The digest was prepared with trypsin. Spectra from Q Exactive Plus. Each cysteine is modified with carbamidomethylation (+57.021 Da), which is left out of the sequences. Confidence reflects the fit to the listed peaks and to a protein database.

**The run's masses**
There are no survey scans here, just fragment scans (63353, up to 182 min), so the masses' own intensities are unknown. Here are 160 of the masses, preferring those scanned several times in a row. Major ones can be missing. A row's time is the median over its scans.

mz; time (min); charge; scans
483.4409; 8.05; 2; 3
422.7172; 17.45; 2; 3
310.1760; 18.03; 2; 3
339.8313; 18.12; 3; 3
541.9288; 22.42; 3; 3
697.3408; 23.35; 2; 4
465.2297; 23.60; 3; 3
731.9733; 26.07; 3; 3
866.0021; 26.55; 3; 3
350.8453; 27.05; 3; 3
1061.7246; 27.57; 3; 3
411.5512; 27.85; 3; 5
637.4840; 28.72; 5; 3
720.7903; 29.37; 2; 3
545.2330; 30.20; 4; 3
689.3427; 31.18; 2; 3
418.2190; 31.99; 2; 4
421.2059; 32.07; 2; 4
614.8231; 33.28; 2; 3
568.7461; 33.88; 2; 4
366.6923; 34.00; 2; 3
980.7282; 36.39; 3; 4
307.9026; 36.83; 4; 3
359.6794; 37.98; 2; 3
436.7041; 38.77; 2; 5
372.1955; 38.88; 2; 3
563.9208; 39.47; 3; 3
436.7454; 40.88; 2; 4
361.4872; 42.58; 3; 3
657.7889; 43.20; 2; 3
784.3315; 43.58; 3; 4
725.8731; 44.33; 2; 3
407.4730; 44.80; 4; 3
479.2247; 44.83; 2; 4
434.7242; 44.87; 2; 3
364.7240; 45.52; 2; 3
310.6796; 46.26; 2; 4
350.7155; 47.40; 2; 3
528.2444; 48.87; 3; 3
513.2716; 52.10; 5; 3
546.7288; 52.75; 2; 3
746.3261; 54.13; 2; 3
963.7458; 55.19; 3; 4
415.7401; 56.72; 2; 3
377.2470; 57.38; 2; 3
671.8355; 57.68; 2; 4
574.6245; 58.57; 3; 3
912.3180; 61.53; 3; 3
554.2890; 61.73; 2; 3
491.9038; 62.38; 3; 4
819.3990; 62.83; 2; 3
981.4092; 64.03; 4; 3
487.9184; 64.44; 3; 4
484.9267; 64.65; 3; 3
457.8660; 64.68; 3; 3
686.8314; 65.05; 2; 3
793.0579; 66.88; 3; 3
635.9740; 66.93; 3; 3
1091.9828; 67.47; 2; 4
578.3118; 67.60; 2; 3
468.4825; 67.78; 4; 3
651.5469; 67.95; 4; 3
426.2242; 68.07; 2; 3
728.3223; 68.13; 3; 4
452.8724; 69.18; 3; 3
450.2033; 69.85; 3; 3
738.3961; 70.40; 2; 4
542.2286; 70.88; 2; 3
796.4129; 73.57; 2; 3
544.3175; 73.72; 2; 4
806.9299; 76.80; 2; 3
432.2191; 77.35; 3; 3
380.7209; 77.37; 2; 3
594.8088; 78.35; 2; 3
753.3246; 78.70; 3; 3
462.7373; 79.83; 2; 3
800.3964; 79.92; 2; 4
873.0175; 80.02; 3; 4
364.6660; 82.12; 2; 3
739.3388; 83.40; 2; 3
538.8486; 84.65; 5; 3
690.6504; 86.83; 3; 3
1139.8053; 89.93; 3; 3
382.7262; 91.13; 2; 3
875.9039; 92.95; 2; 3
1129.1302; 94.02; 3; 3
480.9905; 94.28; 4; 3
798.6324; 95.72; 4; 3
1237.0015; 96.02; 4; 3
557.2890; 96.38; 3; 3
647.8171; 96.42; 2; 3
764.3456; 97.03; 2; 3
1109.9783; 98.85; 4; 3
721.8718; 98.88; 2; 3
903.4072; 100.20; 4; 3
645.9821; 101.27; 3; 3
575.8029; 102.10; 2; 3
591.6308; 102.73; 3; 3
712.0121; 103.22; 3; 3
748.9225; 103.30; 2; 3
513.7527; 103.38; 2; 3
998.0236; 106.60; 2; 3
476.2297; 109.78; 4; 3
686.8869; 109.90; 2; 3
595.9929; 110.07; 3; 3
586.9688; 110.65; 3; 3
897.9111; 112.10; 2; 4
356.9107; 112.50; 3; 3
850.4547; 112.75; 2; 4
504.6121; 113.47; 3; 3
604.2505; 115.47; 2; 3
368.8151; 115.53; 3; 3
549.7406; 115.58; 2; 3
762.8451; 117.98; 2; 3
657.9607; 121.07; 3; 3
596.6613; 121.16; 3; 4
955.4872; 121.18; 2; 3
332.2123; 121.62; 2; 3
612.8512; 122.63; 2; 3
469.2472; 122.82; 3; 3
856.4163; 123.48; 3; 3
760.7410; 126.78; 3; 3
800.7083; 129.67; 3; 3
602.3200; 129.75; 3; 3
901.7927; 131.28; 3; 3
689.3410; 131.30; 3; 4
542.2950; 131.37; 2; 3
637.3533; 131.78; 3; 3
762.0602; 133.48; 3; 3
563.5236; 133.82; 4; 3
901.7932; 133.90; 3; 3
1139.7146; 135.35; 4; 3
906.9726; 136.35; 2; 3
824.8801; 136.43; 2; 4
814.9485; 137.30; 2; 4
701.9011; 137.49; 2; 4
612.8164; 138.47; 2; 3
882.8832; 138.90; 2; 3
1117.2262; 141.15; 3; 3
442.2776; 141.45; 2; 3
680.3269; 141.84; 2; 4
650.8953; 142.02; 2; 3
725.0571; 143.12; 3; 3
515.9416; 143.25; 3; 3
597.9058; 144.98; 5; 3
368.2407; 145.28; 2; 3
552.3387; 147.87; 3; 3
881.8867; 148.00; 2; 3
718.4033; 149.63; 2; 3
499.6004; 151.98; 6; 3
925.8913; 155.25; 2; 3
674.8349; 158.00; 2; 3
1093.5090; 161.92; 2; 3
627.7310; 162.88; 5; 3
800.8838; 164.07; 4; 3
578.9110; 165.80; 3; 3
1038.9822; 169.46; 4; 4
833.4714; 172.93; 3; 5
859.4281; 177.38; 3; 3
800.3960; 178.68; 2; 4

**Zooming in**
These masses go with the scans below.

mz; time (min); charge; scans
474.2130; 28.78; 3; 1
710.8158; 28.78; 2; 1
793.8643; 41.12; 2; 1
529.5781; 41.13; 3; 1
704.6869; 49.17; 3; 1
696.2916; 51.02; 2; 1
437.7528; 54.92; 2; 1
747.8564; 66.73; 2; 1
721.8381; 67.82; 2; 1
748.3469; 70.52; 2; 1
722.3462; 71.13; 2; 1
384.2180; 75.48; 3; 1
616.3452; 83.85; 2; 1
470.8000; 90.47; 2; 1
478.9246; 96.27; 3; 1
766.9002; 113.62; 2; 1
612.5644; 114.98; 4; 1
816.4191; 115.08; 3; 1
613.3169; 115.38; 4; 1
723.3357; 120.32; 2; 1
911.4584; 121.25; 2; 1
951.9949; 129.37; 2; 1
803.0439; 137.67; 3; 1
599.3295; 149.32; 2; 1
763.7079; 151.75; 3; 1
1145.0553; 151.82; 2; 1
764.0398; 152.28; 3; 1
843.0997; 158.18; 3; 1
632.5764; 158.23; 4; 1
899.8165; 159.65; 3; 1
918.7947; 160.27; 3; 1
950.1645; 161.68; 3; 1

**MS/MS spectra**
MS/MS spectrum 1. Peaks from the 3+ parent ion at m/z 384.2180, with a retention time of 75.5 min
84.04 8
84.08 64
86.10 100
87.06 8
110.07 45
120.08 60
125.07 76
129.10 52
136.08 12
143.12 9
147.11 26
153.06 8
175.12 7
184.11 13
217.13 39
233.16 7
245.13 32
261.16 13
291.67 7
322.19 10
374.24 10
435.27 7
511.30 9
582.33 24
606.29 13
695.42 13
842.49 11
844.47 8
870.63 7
Proposed peptide: NPPFLAHLNK - very high
What each peak is: immonium K-NH3 (84.08) | immonium L/I (86.10) | a1 (87.06) | immonium H (110.07) | immonium F (120.08) | y1-H2O (129.10) | y1 (147.11) | a2 (184.11) | internal PF-CO (217.13) | internal PF (245.13) | y2 (261.16) | y5²⁺ (291.67) | internal LAH (322.19) | y3 (374.24) | y4 (511.30) | y5 (582.33) | y6 (695.42) | y7 (842.49)

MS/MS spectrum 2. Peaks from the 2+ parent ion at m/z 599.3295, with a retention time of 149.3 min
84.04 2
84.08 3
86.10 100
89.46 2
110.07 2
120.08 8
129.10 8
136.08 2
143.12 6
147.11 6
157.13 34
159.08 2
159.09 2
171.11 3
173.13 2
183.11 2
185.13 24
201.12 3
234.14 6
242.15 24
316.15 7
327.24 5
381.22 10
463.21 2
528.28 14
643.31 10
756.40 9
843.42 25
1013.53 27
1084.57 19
Proposed peptide: IAGLSLDFFSK - very high
What each peak is: immonium K-NH3 (84.08) | immonium L/I (86.10) | immonium F (120.08) | y1-H2O (129.10) | internal GL-CO (143.12) | y1 (147.11) | a2 (157.13) | internal GL (171.11) | internal LS-CO (173.13) | internal LS-H2O (183.11) | b2 (185.13) | internal LS (201.12) | y2 (234.14) | b3 (242.15) | internal SLD (316.15) | y3 (381.22) | y4 (528.28) | y5 (643.31) | y6 (756.40) | y7 (843.42) | y9 (1013.53) | y10 (1084.57)

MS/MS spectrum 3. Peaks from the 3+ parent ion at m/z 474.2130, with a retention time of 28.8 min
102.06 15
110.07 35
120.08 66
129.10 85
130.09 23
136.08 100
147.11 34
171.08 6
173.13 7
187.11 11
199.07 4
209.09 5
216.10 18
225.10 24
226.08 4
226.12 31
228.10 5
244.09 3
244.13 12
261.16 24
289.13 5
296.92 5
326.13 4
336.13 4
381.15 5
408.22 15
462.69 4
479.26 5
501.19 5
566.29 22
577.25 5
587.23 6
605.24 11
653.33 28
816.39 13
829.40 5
Proposed peptide: NEHSHYSSAFNK - very high
What each peak is: immonium E (102.06) | immonium H (110.07) | immonium F (120.08) | y1-H2O (129.10) | y1-NH3 (130.09) | immonium Y (136.08) | y1 (147.11) | a2 (216.10) | internal HS (225.10) | b2-H2O (226.08) | b2 (244.09) | y2-NH3 (244.13) | y2 (261.16) | b3 (381.15) | y3 (408.22) | b8-H2O²⁺ (462.69) | y4 (479.26) | y5 (566.29) | a5 (577.25) | b5-H2O (587.23) | b5 (605.24) | y6 (653.33) | y7 (816.39)

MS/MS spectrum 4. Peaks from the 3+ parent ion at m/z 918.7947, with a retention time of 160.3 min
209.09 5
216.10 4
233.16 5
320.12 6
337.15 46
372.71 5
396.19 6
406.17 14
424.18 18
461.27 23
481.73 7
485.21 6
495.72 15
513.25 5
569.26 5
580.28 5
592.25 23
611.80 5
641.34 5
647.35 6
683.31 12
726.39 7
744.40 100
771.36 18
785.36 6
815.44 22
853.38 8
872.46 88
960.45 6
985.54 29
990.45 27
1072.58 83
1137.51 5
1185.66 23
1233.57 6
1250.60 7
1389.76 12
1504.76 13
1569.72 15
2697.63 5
Proposed peptide: [Gln->pyro-Glu]-QPQSWKDHFIDGFISLGAPWGGSIK - very high
What each peak is: b2 (209.09) | internal QS (216.10) | b3-NH3 (320.12) | b3 (337.15) | y7²⁺ (372.71) | a4 (396.19) | b4-H2O (406.17) | b4 (424.18) | y5 (461.27) | internal PWGGS (485.21) | b8²⁺ (495.72) | internal DHFI (513.25) | b9²⁺ (569.26) | b5-H2O (592.25) | y6 (647.35) | b11²⁺ (683.31) | y7-H2O (726.39) | y7 (744.40) | b13²⁺ (785.36) | y8 (815.44) | b7 (853.38) | y9 (872.46) | y10 (985.54) | b8 (990.45) | y11 (1072.58) | b9 (1137.51) | y12 (1185.66) | b10-NH3 (1233.57) | b10 (1250.60) | y14 (1389.76) | b13 (1569.72)

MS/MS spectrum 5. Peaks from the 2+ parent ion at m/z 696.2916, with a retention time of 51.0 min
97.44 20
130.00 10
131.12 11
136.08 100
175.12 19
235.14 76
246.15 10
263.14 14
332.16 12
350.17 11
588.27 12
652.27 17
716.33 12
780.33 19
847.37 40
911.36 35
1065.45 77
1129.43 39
Proposed peptide: VYSMMQSQM[Oxidation]DR - very high
What each peak is: immonium Y (136.08) | y1 (175.12) | a2 (235.14) | b2 (263.14) | b3-H2O (332.16) | b3 (350.17) | y5 (652.27) | y6-CH4SO (716.33) | y6 (780.33) | y7-CH4SO (847.37) | y7 (911.36) | y9-CH4SO (1065.45)

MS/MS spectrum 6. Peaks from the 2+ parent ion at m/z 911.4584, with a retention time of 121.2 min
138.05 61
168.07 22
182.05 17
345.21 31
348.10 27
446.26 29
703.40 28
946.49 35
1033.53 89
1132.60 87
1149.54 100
Proposed peptide: LDSTCLVSGWGSITPTK - high
What each peak is: y3 (345.21) | y4 (446.26) | y7 (703.40) | y9 (946.49) | y10 (1033.53) | y11 (1132.60)

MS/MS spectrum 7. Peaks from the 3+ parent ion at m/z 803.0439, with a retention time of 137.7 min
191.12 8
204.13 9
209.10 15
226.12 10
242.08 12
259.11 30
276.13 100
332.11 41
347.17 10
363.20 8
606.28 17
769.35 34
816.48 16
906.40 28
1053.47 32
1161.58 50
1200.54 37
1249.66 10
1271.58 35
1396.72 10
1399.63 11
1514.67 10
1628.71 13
Proposed peptide: FQATAFLNDQAFFHYNSNSGK - very high
What each peak is: y2 (204.13) | b2-NH3 (259.11) | b2 (276.13) | b3 (347.17) | y6 (606.28) | y7 (769.35) | y8 (906.40) | y9 (1053.47) | y10 (1200.54) | y11 (1271.58) | y12 (1399.63) | y13 (1514.67) | y14 (1628.71)

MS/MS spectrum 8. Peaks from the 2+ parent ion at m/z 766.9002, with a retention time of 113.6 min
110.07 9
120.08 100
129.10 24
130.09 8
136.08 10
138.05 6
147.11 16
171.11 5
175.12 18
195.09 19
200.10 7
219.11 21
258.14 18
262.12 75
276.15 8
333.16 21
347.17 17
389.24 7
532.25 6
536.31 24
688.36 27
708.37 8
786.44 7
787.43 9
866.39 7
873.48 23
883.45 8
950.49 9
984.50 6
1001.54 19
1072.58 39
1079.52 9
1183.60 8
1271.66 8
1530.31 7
Proposed peptide: [Carbamyl]-AFAQAQSHIFIEK - high
What each peak is: immonium H (110.07) | immonium F (120.08) | y1-H2O (129.10) | y1-NH3 (130.09) | y1 (147.11) | internal AQ (200.10) | internal FA (219.11) | y2-H2O (258.14) | b2 (262.12) | y2 (276.15) | b3 (333.16) | internal FAQ (347.17) | y3 (389.24) | b5 (532.25) | y4 (536.31) | y6 (786.44) | b8-H2O (866.39) | y7 (873.48) | y8-NH3 (984.50) | y8 (1001.54) | y9 (1072.58) | y10-NH3 (1183.60) | y11 (1271.66)

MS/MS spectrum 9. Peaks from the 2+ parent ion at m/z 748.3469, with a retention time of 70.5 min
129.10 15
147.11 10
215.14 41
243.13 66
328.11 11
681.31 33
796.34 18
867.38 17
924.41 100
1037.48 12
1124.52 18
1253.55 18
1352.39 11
Proposed peptide: IEESLGAN[Deamidated]GSFAGDK - very high
What each peak is: y1-H2O (129.10) | y1 (147.11) | a2 (215.14) | b2 (243.13) | y7 (681.31) | y8 (796.34) | y9 (867.38) | y10 (924.41) | y11 (1037.48) | y12 (1124.52) | y13 (1253.55)

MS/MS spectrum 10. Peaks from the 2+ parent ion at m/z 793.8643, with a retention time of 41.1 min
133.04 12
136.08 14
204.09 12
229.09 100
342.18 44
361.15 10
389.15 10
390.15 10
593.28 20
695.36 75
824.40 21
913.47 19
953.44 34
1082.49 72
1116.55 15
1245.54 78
Proposed peptide: NNLYEEEPSAQHR - very high
What each peak is: immonium Y (136.08) | b2 (229.09) | b3 (342.18) | y6 (695.36) | y7 (824.40) | y8 (953.44) | y9 (1082.49) | y10 (1245.54)

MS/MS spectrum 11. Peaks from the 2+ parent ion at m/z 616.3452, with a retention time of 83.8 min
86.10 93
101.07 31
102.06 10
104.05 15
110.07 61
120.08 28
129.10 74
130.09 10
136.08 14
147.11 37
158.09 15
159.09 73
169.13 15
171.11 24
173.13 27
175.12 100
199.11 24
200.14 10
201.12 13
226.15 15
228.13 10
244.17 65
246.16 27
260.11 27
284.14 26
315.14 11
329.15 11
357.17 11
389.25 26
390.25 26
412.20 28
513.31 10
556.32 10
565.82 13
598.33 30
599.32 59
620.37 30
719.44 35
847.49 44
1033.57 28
Proposed peptide: TPWQVTFKPK - very high
What each peak is: immonium Q (101.07) | immonium F (120.08) | y1-H2O (129.10) | y1-NH3 (130.09) | y1 (147.11) | immonium W (159.09) | a2 (171.11) | b2 (199.11) | y2-H2O (226.15) | y2 (244.17) | internal PWQ (412.20) | y9²⁺ (565.82) | y5 (620.37) | y6 (719.44) | y7 (847.49) | y8 (1033.57)

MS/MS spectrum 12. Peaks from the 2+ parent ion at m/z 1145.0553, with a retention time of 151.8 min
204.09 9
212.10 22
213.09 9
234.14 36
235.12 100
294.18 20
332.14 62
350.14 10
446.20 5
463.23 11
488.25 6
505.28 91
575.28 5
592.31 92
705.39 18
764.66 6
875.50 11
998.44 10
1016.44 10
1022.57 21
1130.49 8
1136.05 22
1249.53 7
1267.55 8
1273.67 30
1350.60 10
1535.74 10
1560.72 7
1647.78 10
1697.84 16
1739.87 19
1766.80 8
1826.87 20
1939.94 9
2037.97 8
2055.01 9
Proposed peptide: HPDLSGFFDNHFGLISPNFK - very high
What each peak is: internal PN (212.10) | internal PD (213.09) | b2 (235.12) | y2 (294.18) | b3-H2O (332.14) | b3 (350.14) | internal SPNF (446.20) | b4 (463.23) | y4-NH3 (488.25) | y4 (505.28) | y5-NH3 (575.28) | y5 (592.31) | y6 (705.39) | y8 (875.50) | b9-H2O (998.44) | b9 (1016.44) | y9 (1022.57) | b10 (1130.49) | parent-H2O²⁺ (1136.05) | b11-H2O (1249.53) | b11 (1267.55) | y11 (1273.67) | y13 (1535.74) | y15 (1739.87) | b16-H2O (1766.80) | y16 (1826.87) | y18-NH3 (2037.97) | y18 (2055.01)

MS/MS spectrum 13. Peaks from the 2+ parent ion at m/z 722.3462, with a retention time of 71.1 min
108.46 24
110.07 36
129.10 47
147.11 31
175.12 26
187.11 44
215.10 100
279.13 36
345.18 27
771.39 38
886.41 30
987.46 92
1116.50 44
Proposed peptide: DVLETDCHVLSR - very high
What each peak is: immonium H (110.07) | y1 (175.12) | a2 (187.11) | b2 (215.10) | y6 (771.39) | y7 (886.41) | y8 (987.46) | y9 (1116.50)

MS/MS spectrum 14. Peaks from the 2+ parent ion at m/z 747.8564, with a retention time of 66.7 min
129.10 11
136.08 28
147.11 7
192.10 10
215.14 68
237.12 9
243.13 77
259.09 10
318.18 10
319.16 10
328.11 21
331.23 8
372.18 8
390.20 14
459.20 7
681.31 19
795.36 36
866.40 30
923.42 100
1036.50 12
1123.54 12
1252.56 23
Against scan 9, the neutral mass is about 0.98 Da lighter. Recurring here: scan 9's b2, y1 and y7. Moved by the same mass: scan 9's y8 to 795.36, y9 to 866.40, y10 to 923.42, y11 to 1036.50, y12 to 1123.54.
Proposed peptide: IEESLGANGSFAGDK - very high
What each peak is: y1-H2O (129.10) | y1 (147.11) | a2 (215.14) | b2 (243.13) | internal EE (259.09) | y3 (319.16) | b3 (372.18) | y4 (390.20) | b4 (459.20) | y7 (681.31) | y8 (795.36) | y9 (866.40) | y10 (923.42) | y11 (1036.50) | y12 (1123.54) | y13 (1252.56)

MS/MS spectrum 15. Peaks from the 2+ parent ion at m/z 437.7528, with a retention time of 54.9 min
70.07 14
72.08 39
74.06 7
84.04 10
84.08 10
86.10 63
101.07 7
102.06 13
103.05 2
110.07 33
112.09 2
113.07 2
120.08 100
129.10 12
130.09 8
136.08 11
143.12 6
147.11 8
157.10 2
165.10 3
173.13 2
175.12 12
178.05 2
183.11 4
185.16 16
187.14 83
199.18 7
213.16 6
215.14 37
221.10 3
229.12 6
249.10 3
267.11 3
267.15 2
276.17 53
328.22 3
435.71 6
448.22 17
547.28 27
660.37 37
Proposed peptide: TLLVGDTR - very high
What each peak is: immonium V (72.08) | a1 (74.06) | immonium L/I (86.10) | immonium R-NH3 (112.09) | internal VG-CO (129.10) | internal VG (157.10) | y1 (175.12) | internal LV-CO (185.16) | a2 (187.14) | internal LV (213.16) | b2 (215.14) | y2 (276.17) | b3 (328.22) | y4 (448.22) | y5 (547.28) | y6 (660.37)

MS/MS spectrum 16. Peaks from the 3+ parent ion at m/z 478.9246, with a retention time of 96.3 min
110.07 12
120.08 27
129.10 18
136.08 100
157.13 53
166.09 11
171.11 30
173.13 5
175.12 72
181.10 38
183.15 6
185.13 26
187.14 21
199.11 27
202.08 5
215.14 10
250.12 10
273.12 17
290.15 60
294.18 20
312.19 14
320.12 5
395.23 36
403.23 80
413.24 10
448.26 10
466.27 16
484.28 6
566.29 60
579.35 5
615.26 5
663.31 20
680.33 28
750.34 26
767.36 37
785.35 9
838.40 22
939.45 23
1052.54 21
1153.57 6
Proposed peptide: LAPTLTASNYLDR - very high
What each peak is: immonium Y (136.08) | a2 (157.13) | internal PT-CO (171.11) | y1 (175.12) | internal PT-H2O (181.10) | b2 (185.13) | internal TL-CO (187.14) | internal PT (199.11) | internal SN (202.08) | internal TL (215.14) | y2-NH3 (273.12) | y2 (290.15) | internal PTL-H2O (294.18) | internal PTL (312.19) | y3 (403.23) | internal PTLT (413.24) | internal PTLTA (484.28) | y4 (566.29) | b6-H2O (579.35) | y5-NH3 (663.31) | y5 (680.33) | y6-NH3 (750.34) | y6 (767.36) | y7 (838.40) | y8 (939.45) | y9 (1052.54)

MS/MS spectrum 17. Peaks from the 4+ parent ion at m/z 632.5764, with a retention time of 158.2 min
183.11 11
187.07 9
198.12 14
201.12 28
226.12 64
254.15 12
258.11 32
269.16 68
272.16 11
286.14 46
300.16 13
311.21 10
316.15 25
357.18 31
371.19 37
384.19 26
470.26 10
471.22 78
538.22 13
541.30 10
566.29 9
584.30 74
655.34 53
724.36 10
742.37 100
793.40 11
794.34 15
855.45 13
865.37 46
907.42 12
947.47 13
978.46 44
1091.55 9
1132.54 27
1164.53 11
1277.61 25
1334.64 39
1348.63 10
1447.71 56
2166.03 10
Proposed peptide: VADALANAAGHLDDLPGALSALSDLH - very high
What each peak is: internal LS-H2O (183.11) | internal AD (187.07) | internal LS (201.12) | internal PGA (226.12) | internal ALS-H2O (254.15) | internal ADA (258.11) | y2 (269.16) | internal ALS (272.16) | b3 (286.14) | internal DAL (300.16) | internal LSD (316.15) | b4 (357.18) | internal ADAL (371.19) | y3 (384.19) | b5 (470.26) | y4 (471.22) | b6 (541.30) | y5-H2O (566.29) | y5 (584.30) | b7 (655.34) | b15²⁺ (724.36) | y7 (742.37) | y8 (855.45) | b14 (1334.64) | b15 (1447.71)

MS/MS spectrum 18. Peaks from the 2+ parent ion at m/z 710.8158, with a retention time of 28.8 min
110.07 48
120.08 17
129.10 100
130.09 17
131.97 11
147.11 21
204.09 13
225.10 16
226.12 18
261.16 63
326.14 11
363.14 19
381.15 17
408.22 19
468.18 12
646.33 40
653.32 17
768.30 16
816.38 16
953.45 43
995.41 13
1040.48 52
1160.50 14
The same neutral mass as scan 3, at another charge and at about the same time. Shared peaks include scan 3's b3, y1, y2, y3, y6 and y7.
Proposed peptide: NEHSHYSSAFNK - very high
What each peak is: immonium H (110.07) | immonium F (120.08) | y1-H2O (129.10) | y1-NH3 (130.09) | y1 (147.11) | internal HS (225.10) | y2 (261.16) | b3-H2O (363.14) | b3 (381.15) | y3 (408.22) | b4 (468.18) | y6 (653.32) | b6 (768.30) | y7 (816.38) | y8 (953.45) | b9-H2O (995.41) | y9 (1040.48)

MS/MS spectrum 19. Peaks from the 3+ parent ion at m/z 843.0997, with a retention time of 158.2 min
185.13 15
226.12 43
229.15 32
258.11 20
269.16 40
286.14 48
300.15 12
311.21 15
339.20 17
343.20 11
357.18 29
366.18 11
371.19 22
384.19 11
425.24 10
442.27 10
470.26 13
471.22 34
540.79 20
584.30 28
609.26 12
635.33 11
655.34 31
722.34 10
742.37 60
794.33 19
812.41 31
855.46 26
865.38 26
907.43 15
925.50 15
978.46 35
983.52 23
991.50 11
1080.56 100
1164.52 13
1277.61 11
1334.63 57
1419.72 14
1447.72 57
Same neutral mass as scan 17, at another charge and at about the same time. The peaks in common include that scan's b14, b15, y2, y3, y4, y5, y7 and y8.
Proposed peptide: VADALANAAGHLDDLPGALSALSDLH - very high
What each peak is: internal AL (185.13) | internal PGA (226.12) | internal ADA (258.11) | y2 (269.16) | b3 (286.14) | internal DAL (300.15) | internal LPGA (339.20) | internal ALSA (343.20) | b4 (357.18) | y3-H2O (366.18) | internal ADAL (371.19) | y3 (384.19) | a5 (442.27) | b5 (470.26) | y4 (471.22) | y11²⁺ (540.79) | y5 (584.30) | b7 (655.34) | y7 (742.37) | y8 (855.46) | y10 (983.52) | b11 (991.50) | y11 (1080.56) | b14 (1334.63) | a15 (1419.72) | b15 (1447.72)

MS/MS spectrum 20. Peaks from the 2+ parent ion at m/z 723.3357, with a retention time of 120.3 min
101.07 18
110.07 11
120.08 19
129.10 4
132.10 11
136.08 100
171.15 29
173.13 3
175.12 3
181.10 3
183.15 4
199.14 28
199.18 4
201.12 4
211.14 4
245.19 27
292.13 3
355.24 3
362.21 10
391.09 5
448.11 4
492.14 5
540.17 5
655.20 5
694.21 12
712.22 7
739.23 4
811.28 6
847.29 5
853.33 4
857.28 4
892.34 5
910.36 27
Proposed peptide: VVYTCDDGYQLL - very high
What each peak is: immonium Q (101.07) | y1 (132.10) | immonium Y (136.08) | a2 (171.15) | b2 (199.14) | y2 (245.19) | internal YQ (292.13) | b3 (362.21) | internal CDD (391.09) | internal CDDG (448.11) | internal TCDD (492.14) | internal YTCD (540.17) | b8-H2O (892.34) | b8 (910.36)

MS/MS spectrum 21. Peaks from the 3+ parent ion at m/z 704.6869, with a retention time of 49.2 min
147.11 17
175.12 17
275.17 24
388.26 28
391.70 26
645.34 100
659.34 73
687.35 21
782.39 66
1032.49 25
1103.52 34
Proposed peptide: M[Oxidation]REIVHVQAGQCGNQIGAK - high
What each peak is: y1 (147.11) | y3 (275.17) | y4 (388.26) | b6²⁺ (391.70) | b5 (645.34) | b6 (782.39) | y10 (1032.49) | y11 (1103.52)

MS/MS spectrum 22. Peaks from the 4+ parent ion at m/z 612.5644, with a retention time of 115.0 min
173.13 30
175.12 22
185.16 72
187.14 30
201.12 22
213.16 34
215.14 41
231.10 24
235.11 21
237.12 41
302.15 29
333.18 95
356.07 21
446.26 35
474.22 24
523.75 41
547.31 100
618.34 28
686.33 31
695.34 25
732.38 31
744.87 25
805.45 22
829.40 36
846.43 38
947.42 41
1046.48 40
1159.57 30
Proposed peptide: VLETHDDHVITEVLNNATIGEK - very high
What each peak is: a2 (185.16) | internal IT-CO (187.14) | b2 (213.16) | internal IT (215.14) | internal ET (231.10) | y3 (333.18) | y4 (446.26) | b8²⁺ (474.22) | b9²⁺ (523.75) | y5 (547.31) | y6 (618.34) | b12-H2O²⁺ (686.33) | b6 (695.34) | y7 (732.38) | b13²⁺ (744.87) | y8-NH3 (829.40) | y8 (846.43) | b8 (947.42) | b9 (1046.48) | b10 (1159.57)

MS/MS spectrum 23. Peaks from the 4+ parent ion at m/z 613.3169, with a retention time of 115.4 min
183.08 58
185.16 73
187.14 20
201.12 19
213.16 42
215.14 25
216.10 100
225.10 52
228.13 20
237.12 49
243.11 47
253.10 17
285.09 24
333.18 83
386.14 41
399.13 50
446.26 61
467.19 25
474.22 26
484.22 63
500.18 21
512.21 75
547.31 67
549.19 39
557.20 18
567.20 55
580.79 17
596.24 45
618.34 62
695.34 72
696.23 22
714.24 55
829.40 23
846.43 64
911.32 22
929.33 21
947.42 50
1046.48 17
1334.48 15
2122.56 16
Proposed peptide: VLETHDDHVITEVLNNATIGEK isolated at M+3 - high
What each peak is: a2 (185.16) | b2 (213.16) | y3 (333.18) | y4 (446.26) | b8²⁺ (474.22) | y5 (547.31) | y6 (618.34) | b6 (695.34) | y8-NH3 (829.40) | y8 (846.43) | b8 (947.42) | b9 (1046.48)

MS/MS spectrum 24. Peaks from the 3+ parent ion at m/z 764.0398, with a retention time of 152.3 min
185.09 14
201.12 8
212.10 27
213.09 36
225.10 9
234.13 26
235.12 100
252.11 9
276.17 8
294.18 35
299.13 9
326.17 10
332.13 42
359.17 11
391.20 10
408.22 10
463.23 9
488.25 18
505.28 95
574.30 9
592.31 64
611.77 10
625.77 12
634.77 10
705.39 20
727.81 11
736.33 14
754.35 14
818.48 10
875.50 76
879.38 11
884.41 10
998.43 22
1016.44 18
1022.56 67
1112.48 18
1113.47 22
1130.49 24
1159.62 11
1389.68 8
Proposed peptide: HPDLSGFFDNHFGLISPNFK isolated at M+1 - high
What each peak is: internal SP (185.09) | internal LS (201.12) | internal PN (212.10) | internal PD (213.09) | b2 (235.12) | internal NH (252.11) | y2-H2O (276.17) | y2 (294.18) | internal SPN (299.13) | internal PDL (326.17) | b3-H2O (332.13) | internal PNF (359.17) | y3-NH3 (391.20) | y3 (408.22) | b4 (463.23) | y4-NH3 (488.25) | y4 (505.28) | y5-H2O (574.30) | y5 (592.31) | b11-NH3²⁺ (625.77) | y6 (705.39) | b13-NH3²⁺ (727.81) | b7 (754.35) | y7 (818.48) | y8 (875.50) | b16-NH3²⁺ (884.41) | b9-H2O (998.43) | b9 (1016.44) | y9 (1022.56) | b10-H2O (1112.48) | b10-NH3 (1113.47) | b10 (1130.49) | y10 (1159.62)

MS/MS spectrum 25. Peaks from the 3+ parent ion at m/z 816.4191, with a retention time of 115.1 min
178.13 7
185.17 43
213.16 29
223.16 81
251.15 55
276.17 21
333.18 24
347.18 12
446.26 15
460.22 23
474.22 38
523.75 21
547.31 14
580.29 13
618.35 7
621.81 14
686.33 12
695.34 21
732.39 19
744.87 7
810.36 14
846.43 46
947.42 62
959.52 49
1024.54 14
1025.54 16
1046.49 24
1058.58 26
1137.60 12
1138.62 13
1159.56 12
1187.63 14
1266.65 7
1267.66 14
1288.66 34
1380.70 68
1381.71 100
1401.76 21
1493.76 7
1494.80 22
The same neutral mass as scan 22, in a different charge state and at about the same time. Shared peaks include scan 22's b10, b13²⁺, y3, y4, y5, y6, y7 and y8.
Proposed peptide: VLETHDDHVITEVLNNATIGEK - very high
What each peak is: a2 (185.17) | b2 (213.16) | y3 (333.18) | y4 (446.26) | b8²⁺ (474.22) | b9²⁺ (523.75) | y5 (547.31) | b10²⁺ (580.29) | y6 (618.35) | b11-H2O²⁺ (621.81) | b12-H2O²⁺ (686.33) | b6 (695.34) | y7 (732.39) | b13²⁺ (744.87) | b7 (810.36) | y8 (846.43) | b8 (947.42) | y9 (959.52) | b9 (1046.49) | y10 (1058.58) | b10 (1159.56) | y11 (1187.63) | y12 (1288.66) | y13 (1401.76)

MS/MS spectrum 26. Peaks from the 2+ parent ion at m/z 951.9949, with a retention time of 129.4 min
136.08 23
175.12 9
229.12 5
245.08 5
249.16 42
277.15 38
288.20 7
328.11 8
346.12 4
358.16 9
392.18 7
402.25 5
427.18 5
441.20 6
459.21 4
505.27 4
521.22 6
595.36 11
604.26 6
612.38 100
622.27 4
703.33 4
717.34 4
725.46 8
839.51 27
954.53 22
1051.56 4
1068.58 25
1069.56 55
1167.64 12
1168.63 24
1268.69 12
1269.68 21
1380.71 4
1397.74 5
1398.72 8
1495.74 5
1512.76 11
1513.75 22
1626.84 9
Proposed peptide: no reliable match
Some peaks fit a peptide that may have been co-isolated: LYIDETVNDNIPLNLR (2+), giving y1 (175.12) | b2 (277.15) | y2 (288.20) | y3 (402.25) | b4 (505.27) | y5 (612.38) | y6 (725.46) | y7 (839.51) | y8 (954.53) | y9 (1068.58) | y10 (1167.64) | y11 (1268.69) | y12 (1397.74) | y13 (1512.76)

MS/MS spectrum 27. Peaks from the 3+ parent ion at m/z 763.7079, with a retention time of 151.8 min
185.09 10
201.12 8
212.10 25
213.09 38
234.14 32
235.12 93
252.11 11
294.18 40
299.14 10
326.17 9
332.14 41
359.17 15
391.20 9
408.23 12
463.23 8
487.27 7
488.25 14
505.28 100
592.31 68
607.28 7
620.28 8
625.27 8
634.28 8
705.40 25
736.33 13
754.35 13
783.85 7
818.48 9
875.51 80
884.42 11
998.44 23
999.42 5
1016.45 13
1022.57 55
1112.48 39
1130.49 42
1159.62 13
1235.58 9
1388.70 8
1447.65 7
The same neutral mass as scan 12, at another charge and at about the same time. Recurring here: that scan's b9, b10, y2, y4, y5, y6, y8 and y9.
Proposed peptide: HPDLSGFFDNHFGLISPNFK - very high
What each peak is: internal SP (185.09) | internal LS (201.12) | internal PN (212.10) | internal PD (213.09) | b2 (235.12) | internal NH (252.11) | y2 (294.18) | internal SPN (299.14) | internal PDL (326.17) | b3-H2O (332.14) | internal PNF (359.17) | y3-NH3 (391.20) | y3 (408.23) | b4 (463.23) | y4-H2O (487.27) | y4-NH3 (488.25) | y4 (505.28) | y5 (592.31) | b11-H2O²⁺ (625.27) | b11²⁺ (634.28) | y6 (705.40) | b13²⁺ (736.33) | b7 (754.35) | y7 (818.48) | y8 (875.51) | b16-NH3²⁺ (884.42) | b9-H2O (998.44) | b9 (1016.45) | y9 (1022.57) | b10-H2O (1112.48) | b10 (1130.49) | y10 (1159.62) | y12 (1388.70)

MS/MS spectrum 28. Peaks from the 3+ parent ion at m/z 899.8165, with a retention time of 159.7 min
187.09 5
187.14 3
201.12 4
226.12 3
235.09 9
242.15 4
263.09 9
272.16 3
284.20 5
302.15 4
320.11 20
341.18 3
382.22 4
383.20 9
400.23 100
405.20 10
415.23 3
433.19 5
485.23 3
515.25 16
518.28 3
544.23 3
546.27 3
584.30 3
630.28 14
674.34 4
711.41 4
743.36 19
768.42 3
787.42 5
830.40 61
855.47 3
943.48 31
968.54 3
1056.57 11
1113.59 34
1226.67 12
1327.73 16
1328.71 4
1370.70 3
Proposed peptide: MMGLLQLSGPDKVTIGLLSLDDPQR - very high
What each peak is: internal LS (201.12) | internal PQ (226.12) | a2 (235.09) | internal LQ (242.15) | b2 (263.09) | internal TIG (272.16) | internal GLL (284.20) | internal MGL (302.15) | b3 (320.11) | internal PDK (341.18) | y3-H2O (382.22) | y3-NH3 (383.20) | y3 (400.23) | a4 (405.20) | internal MGLL (415.23) | b4 (433.19) | y4 (515.25) | a5 (518.28) | b5 (546.27) | y5 (630.28) | b6 (674.34) | y6 (743.36) | b7 (787.42) | y7 (830.40) | y8 (943.48) | y9 (1056.57) | y10 (1113.59) | y11 (1226.67) | y12 (1327.73) | b13 (1370.70)

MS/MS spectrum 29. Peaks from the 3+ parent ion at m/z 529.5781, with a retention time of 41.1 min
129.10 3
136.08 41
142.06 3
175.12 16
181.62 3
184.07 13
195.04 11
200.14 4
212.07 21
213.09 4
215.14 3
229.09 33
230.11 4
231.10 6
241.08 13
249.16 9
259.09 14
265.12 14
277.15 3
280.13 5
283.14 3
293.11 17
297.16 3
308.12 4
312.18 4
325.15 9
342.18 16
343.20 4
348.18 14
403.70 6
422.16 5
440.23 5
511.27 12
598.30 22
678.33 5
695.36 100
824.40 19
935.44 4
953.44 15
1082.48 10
The same neutral mass as scan 10, at another charge and at about the same time. The peaks in common include scan 10's b2, b3, y6, y7, y8 and y9.
Proposed peptide: NNLYEEEPSAQHR - very high
What each peak is: immonium Y (136.08) | y1 (175.12) | b2-NH3 (212.07) | b2 (229.09) | internal EE-CO (231.10) | internal EE-H2O (241.08) | internal LY-CO (249.16) | internal EE (259.09) | internal YE-CO (265.12) | internal LY (277.15) | internal YE (293.11) | y2 (312.18) | b3-NH3 (325.15) | b3 (342.18) | y6²⁺ (348.18) | y7-H2O²⁺ (403.70) | internal YEE (422.16) | y3 (440.23) | y4 (511.27) | y5 (598.30) | y6-NH3 (678.33) | y6 (695.36) | y7 (824.40) | y8 (953.44) | y9 (1082.48)

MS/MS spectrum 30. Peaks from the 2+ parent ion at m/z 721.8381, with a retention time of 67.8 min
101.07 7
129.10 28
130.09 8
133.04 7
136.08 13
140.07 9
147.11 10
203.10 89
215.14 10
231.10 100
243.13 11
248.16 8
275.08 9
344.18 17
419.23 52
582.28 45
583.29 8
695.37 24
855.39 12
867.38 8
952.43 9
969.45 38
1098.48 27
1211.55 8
Proposed peptide: TELENCLYGNTK isolated at M+1 - very high
What each peak is: y1-H2O (129.10) | y1-NH3 (130.09) | immonium C(cam) (133.04) | immonium Y (136.08) | y1 (147.11) | a2 (203.10) | internal EL-CO (215.14) | b2 (231.10) | internal EL (243.13) | y2 (248.16) | internal NC (275.08) | b3 (344.18) | y4 (419.23) | y5 (582.28) | y6 (695.37) | y7 (855.39) | y8-NH3 (952.43) | y8 (969.45) | y9 (1098.48) | y10 (1211.55)

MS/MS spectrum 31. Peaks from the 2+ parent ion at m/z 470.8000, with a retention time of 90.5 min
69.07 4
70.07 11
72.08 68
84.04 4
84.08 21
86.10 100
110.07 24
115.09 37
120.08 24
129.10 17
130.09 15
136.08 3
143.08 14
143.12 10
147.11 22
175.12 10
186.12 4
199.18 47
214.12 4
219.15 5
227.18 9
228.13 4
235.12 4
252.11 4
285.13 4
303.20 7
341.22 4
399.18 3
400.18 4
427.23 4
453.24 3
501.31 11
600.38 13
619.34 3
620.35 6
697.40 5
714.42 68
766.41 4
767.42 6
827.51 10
Proposed peptide: IINVNVLR - very high
What each peak is: immonium V (72.08) | immonium L/I (86.10) | y1 (175.12) | internal NV-CO (186.12) | a2 (199.18) | internal NV (214.12) | b2 (227.18) | internal IN (228.13) | b3 (341.22) | internal NVNV (427.23) | y4 (501.31) | y5 (600.38) | y6-NH3 (697.40) | y6 (714.42) | y7 (827.51)

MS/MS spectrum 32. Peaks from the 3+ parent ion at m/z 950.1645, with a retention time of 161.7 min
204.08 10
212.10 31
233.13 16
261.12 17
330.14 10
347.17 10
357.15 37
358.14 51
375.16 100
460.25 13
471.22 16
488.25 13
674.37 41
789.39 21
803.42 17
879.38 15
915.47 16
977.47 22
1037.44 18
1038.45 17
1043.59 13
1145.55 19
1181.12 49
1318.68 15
Proposed peptide: NPYLPPETITYLKDILTSN[Deamidated]GIDIEK - high
What each peak is: b2 (212.10) | internal PY-CO (233.13) | internal PY (261.12) | a3 (347.17) | b3-H2O (357.15) | b3-NH3 (358.14) | b3 (375.16) | a4 (460.25) | b4-NH3 (471.22) | b4 (488.25) | y6 (674.37) | y7 (789.39) | y9 (977.47) | y21²⁺ (1181.12) | y12 (1318.68)

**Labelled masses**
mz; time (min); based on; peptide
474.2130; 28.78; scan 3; NEHSHYSSAFNK
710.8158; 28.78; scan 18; NEHSHYSSAFNK
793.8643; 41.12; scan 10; NNLYEEEPSAQHR
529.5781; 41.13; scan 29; NNLYEEEPSAQHR
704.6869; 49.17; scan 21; M[Oxidation]REIVHVQAGQCGNQIGAK
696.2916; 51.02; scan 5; VYSMMQSQM[Oxidation]DR
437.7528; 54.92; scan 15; TLLVGDTR
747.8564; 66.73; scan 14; IEESLGANGSFAGDK
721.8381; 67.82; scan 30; TELENCLYGNTK isolated at M+1
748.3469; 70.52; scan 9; IEESLGAN[Deamidated]GSFAGDK
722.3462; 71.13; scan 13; DVLETDCHVLSR
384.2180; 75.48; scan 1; NPPFLAHLNK
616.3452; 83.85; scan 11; TPWQVTFKPK
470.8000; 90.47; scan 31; IINVNVLR
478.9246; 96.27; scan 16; LAPTLTASNYLDR
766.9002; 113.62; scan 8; [Carbamyl]-AFAQAQSHIFIEK
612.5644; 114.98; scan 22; VLETHDDHVITEVLNNATIGEK
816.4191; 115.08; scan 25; VLETHDDHVITEVLNNATIGEK
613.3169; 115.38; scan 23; VLETHDDHVITEVLNNATIGEK isolated at M+3
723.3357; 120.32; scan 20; VVYTCDDGYQLL
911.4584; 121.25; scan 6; LDSTCLVSGWGSITPTK
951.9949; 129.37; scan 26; not assigned
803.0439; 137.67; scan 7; FQATAFLNDQAFFHYNSNSGK
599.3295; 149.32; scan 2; IAGLSLDFFSK
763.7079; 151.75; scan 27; HPDLSGFFDNHFGLISPNFK
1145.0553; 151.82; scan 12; HPDLSGFFDNHFGLISPNFK
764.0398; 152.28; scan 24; HPDLSGFFDNHFGLISPNFK isolated at M+1
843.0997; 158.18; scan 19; VADALANAAGHLDDLPGALSALSDLH
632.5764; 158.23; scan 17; VADALANAAGHLDDLPGALSALSDLH
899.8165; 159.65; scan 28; MMGLLQLSGPDKVTIGLLSLDDPQR
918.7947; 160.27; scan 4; [Gln->pyro-Glu]-QPQSWKDHFIDGFISLGAPWGGSIK
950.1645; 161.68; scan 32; NPYLPPETITYLKDILTSN[Deamidated]GIDIEK